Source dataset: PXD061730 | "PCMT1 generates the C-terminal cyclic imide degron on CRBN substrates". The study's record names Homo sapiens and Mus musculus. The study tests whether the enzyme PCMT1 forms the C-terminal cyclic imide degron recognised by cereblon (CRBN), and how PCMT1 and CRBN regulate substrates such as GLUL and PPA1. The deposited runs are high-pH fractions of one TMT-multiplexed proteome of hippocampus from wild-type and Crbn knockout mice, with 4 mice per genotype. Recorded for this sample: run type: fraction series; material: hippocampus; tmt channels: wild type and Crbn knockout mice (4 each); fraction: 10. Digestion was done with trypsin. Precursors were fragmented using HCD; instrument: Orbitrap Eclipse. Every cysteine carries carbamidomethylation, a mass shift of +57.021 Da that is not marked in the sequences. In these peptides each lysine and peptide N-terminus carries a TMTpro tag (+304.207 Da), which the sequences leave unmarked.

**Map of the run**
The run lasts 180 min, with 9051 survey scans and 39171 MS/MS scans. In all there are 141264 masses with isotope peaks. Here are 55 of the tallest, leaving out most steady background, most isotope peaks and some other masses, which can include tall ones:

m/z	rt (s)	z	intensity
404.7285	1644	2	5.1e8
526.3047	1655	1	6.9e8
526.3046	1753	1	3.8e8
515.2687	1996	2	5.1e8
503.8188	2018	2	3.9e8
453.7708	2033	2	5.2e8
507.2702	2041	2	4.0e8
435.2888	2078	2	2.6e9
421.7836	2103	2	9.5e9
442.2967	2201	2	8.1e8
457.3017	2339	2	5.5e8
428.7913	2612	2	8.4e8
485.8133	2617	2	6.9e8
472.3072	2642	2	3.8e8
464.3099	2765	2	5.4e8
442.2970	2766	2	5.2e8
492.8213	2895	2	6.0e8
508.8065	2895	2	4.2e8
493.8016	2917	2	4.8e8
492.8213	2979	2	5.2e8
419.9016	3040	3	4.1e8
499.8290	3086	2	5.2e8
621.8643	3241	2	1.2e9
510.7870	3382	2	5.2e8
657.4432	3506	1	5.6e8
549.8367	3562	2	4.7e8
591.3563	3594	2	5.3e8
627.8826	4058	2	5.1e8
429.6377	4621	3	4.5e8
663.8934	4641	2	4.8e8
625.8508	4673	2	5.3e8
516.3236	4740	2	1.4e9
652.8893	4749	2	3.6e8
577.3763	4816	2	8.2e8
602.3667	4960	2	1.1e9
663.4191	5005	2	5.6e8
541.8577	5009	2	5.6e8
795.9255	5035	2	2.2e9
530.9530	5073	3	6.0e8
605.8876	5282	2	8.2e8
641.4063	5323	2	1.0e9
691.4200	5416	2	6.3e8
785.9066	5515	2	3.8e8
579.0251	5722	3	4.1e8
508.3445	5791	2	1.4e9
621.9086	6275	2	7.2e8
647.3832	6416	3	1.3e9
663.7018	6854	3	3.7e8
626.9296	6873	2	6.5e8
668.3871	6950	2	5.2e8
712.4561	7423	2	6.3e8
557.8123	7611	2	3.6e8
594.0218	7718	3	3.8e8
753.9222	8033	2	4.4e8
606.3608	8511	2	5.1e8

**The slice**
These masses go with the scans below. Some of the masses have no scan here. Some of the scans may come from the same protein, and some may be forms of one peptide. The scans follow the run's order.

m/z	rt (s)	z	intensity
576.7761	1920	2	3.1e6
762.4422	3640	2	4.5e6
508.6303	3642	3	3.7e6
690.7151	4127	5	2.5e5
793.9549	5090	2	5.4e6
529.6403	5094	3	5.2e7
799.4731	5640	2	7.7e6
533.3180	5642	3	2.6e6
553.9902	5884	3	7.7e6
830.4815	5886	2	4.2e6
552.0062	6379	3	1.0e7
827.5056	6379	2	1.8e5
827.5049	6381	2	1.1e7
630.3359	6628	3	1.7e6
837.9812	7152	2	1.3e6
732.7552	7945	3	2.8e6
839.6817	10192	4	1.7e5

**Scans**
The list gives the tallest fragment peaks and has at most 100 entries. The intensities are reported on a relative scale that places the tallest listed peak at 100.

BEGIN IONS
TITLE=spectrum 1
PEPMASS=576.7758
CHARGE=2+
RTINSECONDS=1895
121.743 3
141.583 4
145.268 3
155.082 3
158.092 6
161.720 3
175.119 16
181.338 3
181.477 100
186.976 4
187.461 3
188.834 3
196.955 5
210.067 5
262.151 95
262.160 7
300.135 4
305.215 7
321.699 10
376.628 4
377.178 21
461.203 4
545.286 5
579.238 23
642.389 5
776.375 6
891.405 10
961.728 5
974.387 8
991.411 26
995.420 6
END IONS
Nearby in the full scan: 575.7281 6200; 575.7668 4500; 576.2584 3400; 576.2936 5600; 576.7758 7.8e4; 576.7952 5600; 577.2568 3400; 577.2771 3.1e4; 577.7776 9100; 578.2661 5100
Assignment: PGDSDDSR
Match probability: 98%
Source protein: Heterogeneous nuclear ribonucleoprotein L (Hnrnpl, Q8R081)
Peak assignments:
ion	m/z
y1-NH3	158.092
y1	175.119
y2	262.151
intact tag	305.215
y3	377.178
y5	579.238
b5	776.375
b6	891.405

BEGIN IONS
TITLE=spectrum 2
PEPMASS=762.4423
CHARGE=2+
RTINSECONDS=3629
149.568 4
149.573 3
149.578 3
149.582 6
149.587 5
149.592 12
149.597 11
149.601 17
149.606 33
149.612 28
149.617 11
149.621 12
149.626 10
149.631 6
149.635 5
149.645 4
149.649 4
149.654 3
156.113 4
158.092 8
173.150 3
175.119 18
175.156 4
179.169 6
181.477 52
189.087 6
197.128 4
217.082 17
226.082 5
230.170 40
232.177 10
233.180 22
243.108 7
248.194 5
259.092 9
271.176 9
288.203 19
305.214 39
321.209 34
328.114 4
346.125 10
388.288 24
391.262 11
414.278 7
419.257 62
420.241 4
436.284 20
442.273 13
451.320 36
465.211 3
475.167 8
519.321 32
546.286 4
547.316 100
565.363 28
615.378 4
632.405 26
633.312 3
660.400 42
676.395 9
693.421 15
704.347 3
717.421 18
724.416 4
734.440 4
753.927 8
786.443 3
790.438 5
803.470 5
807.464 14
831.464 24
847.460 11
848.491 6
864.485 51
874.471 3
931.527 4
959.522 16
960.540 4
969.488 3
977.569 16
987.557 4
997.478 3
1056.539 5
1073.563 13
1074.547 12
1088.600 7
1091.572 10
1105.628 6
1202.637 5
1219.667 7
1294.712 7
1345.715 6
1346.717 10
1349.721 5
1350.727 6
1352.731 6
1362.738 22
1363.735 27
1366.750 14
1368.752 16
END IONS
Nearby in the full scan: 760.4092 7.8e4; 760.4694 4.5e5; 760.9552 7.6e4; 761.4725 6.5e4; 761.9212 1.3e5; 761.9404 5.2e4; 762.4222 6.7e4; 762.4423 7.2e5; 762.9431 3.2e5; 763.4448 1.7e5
Assignment: NQIGNQNK
Match probability: 99%
Source protein: Early endosome antigen 1 (Eea1, Q8BL66)
Peak assignments:
ion	m/z
int. NQ	243.108
intact tag	305.214
a1	391.262
b1	419.257
y1	451.320
a2	519.321
b2	547.316
y2	565.363
a3	632.405
b3	660.400
y3-NH3	676.395
y3	693.421
b4	717.421
prec-NH3^2	753.927
y4-NH3	790.438
a5	803.470
y4	807.464
b5	831.464
y5-NH3	847.460
y5	864.485
a6	931.527
b6	959.522
y6-NH3	960.540
y6	977.569
b7-NH3	1056.539
b7	1073.563
y7-NH3	1088.600
y7	1105.628

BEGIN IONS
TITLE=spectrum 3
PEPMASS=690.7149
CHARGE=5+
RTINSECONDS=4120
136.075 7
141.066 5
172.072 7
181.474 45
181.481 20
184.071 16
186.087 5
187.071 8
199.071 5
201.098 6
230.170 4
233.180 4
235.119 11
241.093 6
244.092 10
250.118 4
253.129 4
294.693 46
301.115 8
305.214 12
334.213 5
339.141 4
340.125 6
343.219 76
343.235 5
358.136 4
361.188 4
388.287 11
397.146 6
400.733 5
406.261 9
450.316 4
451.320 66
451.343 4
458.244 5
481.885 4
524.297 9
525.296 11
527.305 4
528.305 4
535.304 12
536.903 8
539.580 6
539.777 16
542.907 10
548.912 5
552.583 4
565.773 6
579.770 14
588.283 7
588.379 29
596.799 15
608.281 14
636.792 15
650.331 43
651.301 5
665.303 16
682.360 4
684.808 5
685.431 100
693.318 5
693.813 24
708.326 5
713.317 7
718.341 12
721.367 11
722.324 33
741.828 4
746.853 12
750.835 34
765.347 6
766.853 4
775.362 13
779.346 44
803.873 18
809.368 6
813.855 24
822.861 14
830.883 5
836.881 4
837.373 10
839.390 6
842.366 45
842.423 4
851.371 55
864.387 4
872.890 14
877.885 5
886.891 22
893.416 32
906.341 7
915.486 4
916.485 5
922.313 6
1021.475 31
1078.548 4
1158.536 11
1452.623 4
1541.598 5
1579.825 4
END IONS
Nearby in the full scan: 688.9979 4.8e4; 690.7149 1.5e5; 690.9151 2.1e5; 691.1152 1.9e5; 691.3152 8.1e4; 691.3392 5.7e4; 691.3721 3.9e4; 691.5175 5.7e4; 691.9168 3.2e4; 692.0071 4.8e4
Assignment: TEN[Deamidated]AGDQHGGGGGGGSGAAGGGGGENYDDPHK
Match probability: 99%
Source protein: Heterogeneous nuclear ribonucleoprotein L (Hnrnpl, Q8R081)
Peak assignments:
ion	m/z
imm Y	136.075
int. GGG	172.072
int. AGG	186.087
int. N[Deamidated]A	187.071
int. PH	235.119
int. DQ	244.092
y2^2	294.693
int. GDQ	301.115
intact tag	305.214
y3^2	343.219
int. GGEN	358.136
y4^2	400.733
b1	406.261
y1	451.320
y5^2	458.244
b2	535.304
y6^2	539.777
b8^2	579.770
y7-NH3^2	588.283
y2	588.379
y7^2	596.799
b9^2	608.281
b10^2	636.792
b3	650.331
b11^2	665.303
b12-H2O^2	684.808
y3	685.431
b12^2	693.813
b13-H2O^2	713.317
y10^2	718.341
b4	721.367
b13^2	722.324
b14-H2O^2	741.828
y11^2	746.853
b14^2	750.835
y12-NH3^2	766.853
y12^2	775.362
b15^2	779.346
y13^2	803.873
b16-H2O^2	813.855
b16^2	822.861
y14-NH3^2	830.883
y14^2	839.390
b17-H2O^2	842.366
b17^2	851.371
b18-H2O^2	877.885
b18^2	886.891
b6	893.416
y5	915.486
b7	1021.475
y6	1078.548
b8	1158.536

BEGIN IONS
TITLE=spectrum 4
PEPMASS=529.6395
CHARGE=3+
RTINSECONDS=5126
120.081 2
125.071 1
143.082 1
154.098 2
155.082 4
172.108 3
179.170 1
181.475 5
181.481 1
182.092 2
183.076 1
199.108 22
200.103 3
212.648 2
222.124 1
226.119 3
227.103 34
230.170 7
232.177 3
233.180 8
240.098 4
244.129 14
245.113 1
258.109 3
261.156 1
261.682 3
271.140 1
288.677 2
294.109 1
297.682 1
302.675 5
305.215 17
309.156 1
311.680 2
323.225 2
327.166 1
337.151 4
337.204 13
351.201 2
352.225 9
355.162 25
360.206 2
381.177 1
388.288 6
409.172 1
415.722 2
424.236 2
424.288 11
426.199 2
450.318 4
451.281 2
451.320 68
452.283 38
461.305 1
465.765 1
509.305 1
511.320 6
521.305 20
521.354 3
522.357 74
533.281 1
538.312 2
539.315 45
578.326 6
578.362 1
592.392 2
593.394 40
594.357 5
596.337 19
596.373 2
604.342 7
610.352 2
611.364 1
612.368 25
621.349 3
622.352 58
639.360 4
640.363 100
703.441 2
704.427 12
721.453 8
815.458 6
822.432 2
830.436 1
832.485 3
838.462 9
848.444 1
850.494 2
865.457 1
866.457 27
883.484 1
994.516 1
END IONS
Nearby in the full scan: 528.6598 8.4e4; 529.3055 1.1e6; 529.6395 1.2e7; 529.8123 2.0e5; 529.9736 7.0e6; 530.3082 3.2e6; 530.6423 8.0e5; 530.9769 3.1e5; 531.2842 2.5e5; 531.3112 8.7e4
Assignment: FSTPEQAAK
Match probability: 99%
Source protein: Heterogeneous nuclear ribonucleoprotein L (Hnrnpl, Q8R081)
Peak assignments:
ion	m/z
imm F	120.081
int. AA	143.082
int. QA-CO	172.108
int. TP	199.108
int. QA	200.103
int. PE	227.103
int. EQ-H2O	240.098
int. EQ	258.109
y2^2	261.682
int. QAA	271.140
intact tag	305.215
int. PEQ-H2O	337.151
int. PEQ	355.162
a1	424.288
int. PEQA	426.199
y1	451.320
b1	452.283
y6-NH3^2	465.765
a2	511.320
b2-H2O	521.305
y2	522.357
b2	539.315
y3	593.394
a3	612.368
b3-H2O	622.352
b3	640.363
y4-H2O	703.441
y4-NH3	704.427
y4	721.453
y5-H2O	832.485
a5	838.462
b5-H2O	848.444
y5	850.494
b5	866.457
b6	994.516

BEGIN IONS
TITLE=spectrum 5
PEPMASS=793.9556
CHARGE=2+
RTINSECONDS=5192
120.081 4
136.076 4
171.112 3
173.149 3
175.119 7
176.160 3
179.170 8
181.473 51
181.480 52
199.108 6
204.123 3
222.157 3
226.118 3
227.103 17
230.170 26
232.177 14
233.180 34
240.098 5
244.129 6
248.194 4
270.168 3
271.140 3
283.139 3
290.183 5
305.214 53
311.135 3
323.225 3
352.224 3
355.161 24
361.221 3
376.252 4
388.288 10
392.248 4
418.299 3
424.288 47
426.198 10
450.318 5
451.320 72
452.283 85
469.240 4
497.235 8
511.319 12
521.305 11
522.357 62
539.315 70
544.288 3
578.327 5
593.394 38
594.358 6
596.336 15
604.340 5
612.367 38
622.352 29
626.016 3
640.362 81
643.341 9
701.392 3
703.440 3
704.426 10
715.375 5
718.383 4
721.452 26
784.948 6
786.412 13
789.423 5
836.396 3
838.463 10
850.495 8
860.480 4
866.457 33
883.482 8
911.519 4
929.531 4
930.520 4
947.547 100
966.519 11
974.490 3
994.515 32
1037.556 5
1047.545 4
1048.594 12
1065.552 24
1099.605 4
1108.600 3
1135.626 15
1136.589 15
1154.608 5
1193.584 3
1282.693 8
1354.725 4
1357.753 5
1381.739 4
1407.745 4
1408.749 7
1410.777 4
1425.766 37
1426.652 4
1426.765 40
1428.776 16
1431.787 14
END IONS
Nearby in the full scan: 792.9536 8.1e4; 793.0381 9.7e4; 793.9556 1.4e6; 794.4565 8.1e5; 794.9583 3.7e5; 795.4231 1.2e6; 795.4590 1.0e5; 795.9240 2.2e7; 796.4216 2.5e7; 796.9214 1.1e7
Same neutral mass as scan 4, in a different charge state. The peaks in common include that scan's b3, b5, b6, y1, y2, y3, y4 and y5.
Assignment: FSTPEQAAK
Match probability: 99%
Source protein: Heterogeneous nuclear ribonucleoprotein L (Hnrnpl, Q8R081)
Peak assignments:
ion	m/z
imm F	120.081
int. TP-CO	171.112
int. TP	199.108
int. PE	227.103
int. QAA	271.140
intact tag	305.214
int. PEQ	355.161
a1	424.288
int. PEQA	426.198
y1	451.320
b1	452.283
int. PEQAA	497.235
a2	511.319
b2-H2O	521.305
y2	522.357
b2	539.315
y3	593.394
a3	612.367
b3-H2O	622.352
b3	640.362
y4-H2O	703.440
y4-NH3	704.426
y4	721.452
prec-H2O^2	784.948
a5	838.463
y5	850.495
b5	866.457
y6-H2O	929.531
y6-NH3	930.520
y6	947.547
a6	966.519
b6	994.515
a7	1037.556
b7-H2O	1047.545
y7	1048.594
b7	1065.552
a8	1108.600
y8	1135.626
b8	1136.589

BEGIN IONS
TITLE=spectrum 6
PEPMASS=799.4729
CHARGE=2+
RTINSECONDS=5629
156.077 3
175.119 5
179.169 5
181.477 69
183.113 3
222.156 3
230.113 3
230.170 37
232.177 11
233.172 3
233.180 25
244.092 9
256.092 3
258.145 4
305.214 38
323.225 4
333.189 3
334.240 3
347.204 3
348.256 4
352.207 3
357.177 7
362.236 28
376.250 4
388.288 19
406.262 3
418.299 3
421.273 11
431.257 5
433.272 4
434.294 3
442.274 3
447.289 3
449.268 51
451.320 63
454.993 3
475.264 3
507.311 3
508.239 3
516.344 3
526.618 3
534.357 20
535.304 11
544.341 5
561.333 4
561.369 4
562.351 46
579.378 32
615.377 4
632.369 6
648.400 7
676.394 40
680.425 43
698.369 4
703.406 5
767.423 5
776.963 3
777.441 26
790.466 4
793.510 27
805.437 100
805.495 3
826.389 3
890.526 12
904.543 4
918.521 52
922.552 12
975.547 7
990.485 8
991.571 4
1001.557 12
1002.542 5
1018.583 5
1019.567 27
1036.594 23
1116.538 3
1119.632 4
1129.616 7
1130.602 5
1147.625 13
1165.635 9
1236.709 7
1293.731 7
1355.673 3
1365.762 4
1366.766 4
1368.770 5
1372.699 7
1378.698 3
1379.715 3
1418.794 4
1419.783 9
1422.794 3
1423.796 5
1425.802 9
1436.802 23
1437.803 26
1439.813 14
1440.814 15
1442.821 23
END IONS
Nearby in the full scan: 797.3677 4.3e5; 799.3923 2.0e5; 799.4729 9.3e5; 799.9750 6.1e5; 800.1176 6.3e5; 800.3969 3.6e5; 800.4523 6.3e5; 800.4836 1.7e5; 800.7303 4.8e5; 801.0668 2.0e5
Assignment: GSINELTQK
Match probability: 99%
Source protein: Early endosome antigen 1 (Eea1, Q8BL66)
Peak assignments:
ion	m/z
int. TQ	230.113
int. NE	244.092
intact tag	305.214
a1	334.240
int. INE	357.177
b1	362.236
a2	421.273
b2-H2O	431.257
y1-NH3	434.294
b2	449.268
y1	451.320
a3	534.357
b3-H2O	544.341
y2-H2O	561.369
b3	562.351
y2	579.378
a4	648.400
b4	676.394
y3	680.425
a5	777.441
prec-H2O^2	790.466
y4	793.510
b5	805.437
a6	890.526
y5-H2O	904.543
b6	918.521
y5	922.552
a7	991.571
b7-H2O	1001.557
b7-NH3	1002.542
y6-H2O	1018.583
b7	1019.567
y6	1036.594
a8	1119.632
b8-H2O	1129.616
b8-NH3	1130.602
b8	1147.625
y8	1236.709

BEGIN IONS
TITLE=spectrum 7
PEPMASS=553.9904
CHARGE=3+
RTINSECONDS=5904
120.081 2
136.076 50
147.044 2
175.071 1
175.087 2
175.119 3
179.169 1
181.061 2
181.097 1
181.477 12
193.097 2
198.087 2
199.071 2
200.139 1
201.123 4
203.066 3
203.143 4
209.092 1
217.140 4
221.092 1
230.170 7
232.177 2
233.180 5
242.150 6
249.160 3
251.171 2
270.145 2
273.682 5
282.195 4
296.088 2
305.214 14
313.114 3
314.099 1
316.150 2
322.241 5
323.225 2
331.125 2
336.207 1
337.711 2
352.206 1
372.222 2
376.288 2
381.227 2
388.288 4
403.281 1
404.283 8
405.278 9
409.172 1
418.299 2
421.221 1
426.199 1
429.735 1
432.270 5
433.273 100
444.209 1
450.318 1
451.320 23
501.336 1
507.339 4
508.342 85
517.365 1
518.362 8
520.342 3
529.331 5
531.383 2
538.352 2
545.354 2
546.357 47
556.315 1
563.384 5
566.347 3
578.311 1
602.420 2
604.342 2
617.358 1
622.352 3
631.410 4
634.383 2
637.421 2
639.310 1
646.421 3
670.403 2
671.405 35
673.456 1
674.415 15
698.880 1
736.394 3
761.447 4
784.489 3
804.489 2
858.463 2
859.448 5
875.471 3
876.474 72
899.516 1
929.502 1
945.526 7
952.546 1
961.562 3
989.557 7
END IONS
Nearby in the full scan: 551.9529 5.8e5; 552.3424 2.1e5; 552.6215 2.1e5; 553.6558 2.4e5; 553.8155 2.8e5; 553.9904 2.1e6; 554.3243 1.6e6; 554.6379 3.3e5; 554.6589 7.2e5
Assignment: QLQSDLYGK
Match probability: 99%
Source protein: Early endosome antigen 1 (Eea1, Q8BL66)
Peak assignments:
ion	m/z
imm Y	136.076
int. SD-CO	175.071
int. YG-CO	193.097
int. SD	203.066
int. YG	221.092
int. LQ	242.150
intact tag	305.214
int. QSD-H2O	313.114
int. SDL	316.150
int. QSD	331.125
y3^2	336.207
a1	405.278
b1	433.273
int. LQSD	444.209
y1	451.320
y2	508.342
a2	518.362
b2-NH3	529.331
b2	546.357
a3	646.421
y3	671.405
b3	674.415
b4	761.447
y4	784.489
b5-H2O	858.463
b5-NH3	859.448
b5	876.474
y5	899.516
a6	961.562
b6	989.557

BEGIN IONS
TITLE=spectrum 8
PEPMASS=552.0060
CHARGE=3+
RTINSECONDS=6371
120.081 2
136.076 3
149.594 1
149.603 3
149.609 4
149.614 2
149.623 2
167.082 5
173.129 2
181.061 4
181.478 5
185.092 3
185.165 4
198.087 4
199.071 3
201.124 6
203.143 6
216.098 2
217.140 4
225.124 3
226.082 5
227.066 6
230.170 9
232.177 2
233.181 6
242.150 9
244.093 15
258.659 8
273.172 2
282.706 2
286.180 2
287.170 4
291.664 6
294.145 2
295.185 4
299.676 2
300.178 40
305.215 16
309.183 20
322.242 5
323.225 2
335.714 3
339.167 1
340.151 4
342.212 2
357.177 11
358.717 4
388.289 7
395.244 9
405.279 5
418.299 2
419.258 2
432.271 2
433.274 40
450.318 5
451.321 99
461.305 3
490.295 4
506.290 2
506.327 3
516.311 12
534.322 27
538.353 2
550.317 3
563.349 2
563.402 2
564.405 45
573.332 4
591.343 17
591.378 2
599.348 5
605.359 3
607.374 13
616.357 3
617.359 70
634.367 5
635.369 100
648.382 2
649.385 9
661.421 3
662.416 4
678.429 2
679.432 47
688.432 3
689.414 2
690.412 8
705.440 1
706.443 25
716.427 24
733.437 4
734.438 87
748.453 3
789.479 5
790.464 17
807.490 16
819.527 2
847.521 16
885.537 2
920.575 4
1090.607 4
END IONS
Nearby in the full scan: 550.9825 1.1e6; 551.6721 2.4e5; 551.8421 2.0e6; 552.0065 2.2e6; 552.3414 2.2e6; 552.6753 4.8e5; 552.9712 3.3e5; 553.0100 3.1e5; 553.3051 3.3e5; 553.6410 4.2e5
Assignment: QTTVIQDLK
Match probability: 99%
Source protein: Early endosome antigen 1 (Eea1, Q8BL66)
Peak assignments:
ion	m/z
int. TV-CO	173.129
int. TV	201.124
int. QD-CO	216.098
int. IQ	242.150
int. QD	244.093
y2^2	282.706
intact tag	305.215
int. IQD	357.177
y4-H2O^2	395.244
a1	405.279
b1	433.274
y1	451.321
a2	506.327
b2-H2O	516.311
b2	534.322
y2	564.405
a3	607.374
b3-H2O	617.359
b3	635.369
y3-H2O	661.421
y3	679.432
a4	706.443
b4-H2O	716.427
b4	734.438
y4-H2O	789.479
y4-NH3	790.464
y4	807.490
a5	819.527
b5	847.521
y5	920.575
b7	1090.607

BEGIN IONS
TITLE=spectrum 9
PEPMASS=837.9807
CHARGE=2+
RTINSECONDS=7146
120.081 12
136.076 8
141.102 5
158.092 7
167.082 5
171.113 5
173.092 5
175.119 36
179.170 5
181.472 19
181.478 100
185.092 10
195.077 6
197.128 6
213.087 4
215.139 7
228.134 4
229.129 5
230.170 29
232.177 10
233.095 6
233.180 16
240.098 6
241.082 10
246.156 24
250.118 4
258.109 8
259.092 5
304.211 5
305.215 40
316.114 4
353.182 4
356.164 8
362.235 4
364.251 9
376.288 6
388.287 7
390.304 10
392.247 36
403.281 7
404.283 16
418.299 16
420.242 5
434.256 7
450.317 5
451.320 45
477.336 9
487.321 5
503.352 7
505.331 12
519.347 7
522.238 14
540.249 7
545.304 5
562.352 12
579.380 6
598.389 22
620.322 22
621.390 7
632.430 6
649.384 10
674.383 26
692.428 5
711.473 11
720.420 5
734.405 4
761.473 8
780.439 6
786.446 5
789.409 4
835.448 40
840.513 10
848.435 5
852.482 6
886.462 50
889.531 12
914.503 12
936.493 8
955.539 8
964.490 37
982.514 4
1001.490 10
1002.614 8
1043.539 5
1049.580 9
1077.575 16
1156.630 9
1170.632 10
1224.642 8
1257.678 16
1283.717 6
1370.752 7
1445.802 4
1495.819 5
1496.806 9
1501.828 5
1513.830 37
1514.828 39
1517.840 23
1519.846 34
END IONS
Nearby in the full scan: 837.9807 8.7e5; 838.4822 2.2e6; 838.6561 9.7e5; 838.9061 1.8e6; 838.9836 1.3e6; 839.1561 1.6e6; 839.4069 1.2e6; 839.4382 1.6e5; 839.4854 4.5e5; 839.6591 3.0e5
Assignment: SLGSADELFK
Match probability: 99%
Source protein: Early endosome antigen 1 (Eea1, Q8BL66)
Peak assignments:
ion	m/z
imm F	120.081
intact tag	305.215
int. ADE	316.114
a1	364.251
b1	392.247
y1	451.320
a2	477.336
b2-H2O	487.321
b2	505.331
b3	562.352
y2	598.389
a4	621.390
b4	649.384
a5	692.428
y3	711.473
b5	720.420
b6	835.448
y4	840.513
a7	936.493
y5	955.539
b7	964.490
a8	1049.580
b8	1077.575
y8	1170.632
b9	1224.642
y9	1283.717

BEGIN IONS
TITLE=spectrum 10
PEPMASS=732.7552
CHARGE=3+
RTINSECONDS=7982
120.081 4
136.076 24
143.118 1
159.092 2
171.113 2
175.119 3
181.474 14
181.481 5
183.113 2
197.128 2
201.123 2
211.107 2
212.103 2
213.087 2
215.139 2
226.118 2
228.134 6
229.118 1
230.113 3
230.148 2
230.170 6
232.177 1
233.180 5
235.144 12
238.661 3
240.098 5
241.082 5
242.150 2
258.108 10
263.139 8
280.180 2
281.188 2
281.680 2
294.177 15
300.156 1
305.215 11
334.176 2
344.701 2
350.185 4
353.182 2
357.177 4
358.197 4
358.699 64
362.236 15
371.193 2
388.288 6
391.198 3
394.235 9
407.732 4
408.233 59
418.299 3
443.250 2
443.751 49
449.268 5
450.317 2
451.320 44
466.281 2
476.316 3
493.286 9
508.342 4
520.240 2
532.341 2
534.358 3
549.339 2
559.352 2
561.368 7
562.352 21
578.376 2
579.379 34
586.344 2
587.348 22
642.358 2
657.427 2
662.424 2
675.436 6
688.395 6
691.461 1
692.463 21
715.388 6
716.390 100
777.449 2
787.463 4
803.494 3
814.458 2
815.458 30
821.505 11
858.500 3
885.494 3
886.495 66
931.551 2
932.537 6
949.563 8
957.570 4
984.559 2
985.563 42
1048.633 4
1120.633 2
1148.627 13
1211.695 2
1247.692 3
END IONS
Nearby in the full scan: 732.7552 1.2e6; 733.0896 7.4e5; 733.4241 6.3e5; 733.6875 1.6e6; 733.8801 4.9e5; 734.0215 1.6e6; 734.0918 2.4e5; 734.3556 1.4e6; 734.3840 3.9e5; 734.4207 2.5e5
Assignment: GPQEVAVYVQEIQK
Match probability: 60%
Other possibilities: GPQEVAVYVQELQK (35%)
Mass alone cannot separate the I and L versions.
Source protein: Early endosome antigen 1 (Eea1, Q8BL66)
Peak assignments (first sequence):
ion	m/z
imm Y	136.076
int. VA-CO	143.118
int. VA	171.113
int. EV-CO	201.123
int. EV-H2O	211.107
int. PQ	226.118
int. VQ	228.134
int. EV	229.118
int. QE-CO	230.113
int. VY-CO	235.144
int. QE-H2O	240.098
int. IQ	242.150
int. QE	258.108
int. VY	263.139
y2-NH3^2	281.680
int. EVA	300.156
intact tag	305.215
int. AVY	334.176
int. QEI-H2O	353.182
int. QEV	357.177
b1	362.236
int. QEI	371.193
int. YVQ	391.198
y1	451.320
y5-H2O^2	466.281
int. YVQE	520.240
a3	559.352
y2-H2O	561.368
y2-NH3	562.352
y2	579.379
b3	587.348
y3-NH3	675.436
a4	688.395
y3	692.463
b4	716.390
a5	787.463
y4-H2O	803.494
b5	815.458
y4	821.505
a6	858.500
b6	886.495
y5-H2O	931.551
y5-NH3	932.537
y5	949.563
a7	957.570
b7	985.563
y6	1048.633
a8	1120.633
b8	1148.627
y7	1211.695
b9	1247.692

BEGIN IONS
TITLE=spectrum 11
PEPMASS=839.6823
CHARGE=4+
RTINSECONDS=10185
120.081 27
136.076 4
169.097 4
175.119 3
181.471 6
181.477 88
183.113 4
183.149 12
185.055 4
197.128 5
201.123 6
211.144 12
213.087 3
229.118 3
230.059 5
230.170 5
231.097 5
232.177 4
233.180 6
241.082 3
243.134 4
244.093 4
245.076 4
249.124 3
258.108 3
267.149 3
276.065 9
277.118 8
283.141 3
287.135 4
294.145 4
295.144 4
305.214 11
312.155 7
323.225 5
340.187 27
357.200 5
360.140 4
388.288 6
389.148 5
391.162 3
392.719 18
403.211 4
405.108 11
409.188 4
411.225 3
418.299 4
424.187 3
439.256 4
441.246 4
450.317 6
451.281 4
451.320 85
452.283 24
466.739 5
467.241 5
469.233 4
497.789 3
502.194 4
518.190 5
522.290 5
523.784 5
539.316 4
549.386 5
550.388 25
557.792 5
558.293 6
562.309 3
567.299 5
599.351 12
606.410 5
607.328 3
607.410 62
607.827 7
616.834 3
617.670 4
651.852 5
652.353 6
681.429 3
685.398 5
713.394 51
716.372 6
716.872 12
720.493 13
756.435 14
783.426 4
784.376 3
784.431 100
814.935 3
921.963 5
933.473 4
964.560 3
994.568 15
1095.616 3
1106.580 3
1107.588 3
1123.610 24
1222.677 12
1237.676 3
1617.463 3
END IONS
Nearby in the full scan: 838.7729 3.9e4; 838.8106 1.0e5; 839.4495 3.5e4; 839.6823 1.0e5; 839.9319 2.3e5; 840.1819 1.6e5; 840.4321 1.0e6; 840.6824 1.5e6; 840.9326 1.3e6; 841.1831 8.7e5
Assignment: FFNAPLEVTEENFFEICDELGVK
Match probability: 99%
Source protein: Heterogeneous nuclear ribonucleoprotein L (Hnrnpl, Q8R081)
Peak assignments:
ion	m/z
imm F	120.081
int. AP	169.097
int. VT-H2O	183.113
int. PL-CO	183.149
int. VT	201.123
int. PL	211.144
int. TE-H2O	213.087
int. EV	229.118
int. TE	231.097
int. LE	243.134
int. EN	244.093
int. DE	245.076
int. FE-CO	249.124
int. FF-CO	267.149
int. CD	276.065
int. FE	277.118
int. NAP	283.141
int. FF	295.144
intact tag	305.214
int. PLE	340.187
int. TEE	360.140
int. ICD	389.148
int. ENF	391.162
int. CDE	405.108
int. NFF	409.188
int. APLE	411.225
int. FFE	424.187
int. PLEV	439.256
y1	451.320
b1	452.283
int. EICD	518.190
y2	550.388
b2	599.351
y3	607.410
a3	685.398
b3	713.394
y4	720.493
a4	756.435
b4	784.431
y6	964.560
b6	994.568
a7	1095.616
b7-NH3	1106.580
b7-NH3 isotope	1107.588
b7	1123.610
b8	1222.677
y8	1237.676

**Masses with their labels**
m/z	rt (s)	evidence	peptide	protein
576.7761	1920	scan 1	PGDSDDSR	Hnrnpl
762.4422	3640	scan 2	NQIGNQNK	Eea1
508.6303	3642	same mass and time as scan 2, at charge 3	NQIGNQNK	Eea1
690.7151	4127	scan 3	TEN[Deamidated]AGDQHGGGGGGGSGAAGGGGGENYDDPHK	Hnrnpl
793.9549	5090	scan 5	FSTPEQAAK	Hnrnpl
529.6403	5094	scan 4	FSTPEQAAK	Hnrnpl
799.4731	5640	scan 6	GSINELTQK	Eea1
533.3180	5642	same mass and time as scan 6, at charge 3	GSINELTQK	Eea1
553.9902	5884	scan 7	QLQSDLYGK	Eea1
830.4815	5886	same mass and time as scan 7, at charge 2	QLQSDLYGK	Eea1
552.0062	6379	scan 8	QTTVIQDLK	Eea1
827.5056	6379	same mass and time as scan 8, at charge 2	QTTVIQDLK	Eea1
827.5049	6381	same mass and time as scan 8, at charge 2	QTTVIQDLK	Eea1
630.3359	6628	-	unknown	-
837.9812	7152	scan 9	SLGSADELFK	Eea1
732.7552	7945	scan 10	GPQEVAVYVQEIQK (I or L uncertain)	Eea1
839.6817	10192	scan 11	FFNAPLEVTEENFFEICDELGVK	Hnrnpl

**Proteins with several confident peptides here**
- Scans 1, 3, 4, 5 and 11: 4 peptides of Heterogeneous nuclear ribonucleoprotein L (Hnrnpl, Q8R081). These scans cover residues 63-94, 179-186, 482-490 and 502-524 of its 586 residues.
- Scans 2, 6, 7, 8, 9 and 10: 6 peptides of Early endosome antigen 1 (Eea1, Q8BL66). These scans cover residues 49-58, 203-211, 279-292, 295-303, 1030-1038 and 1068-1075 of its 1411 residues.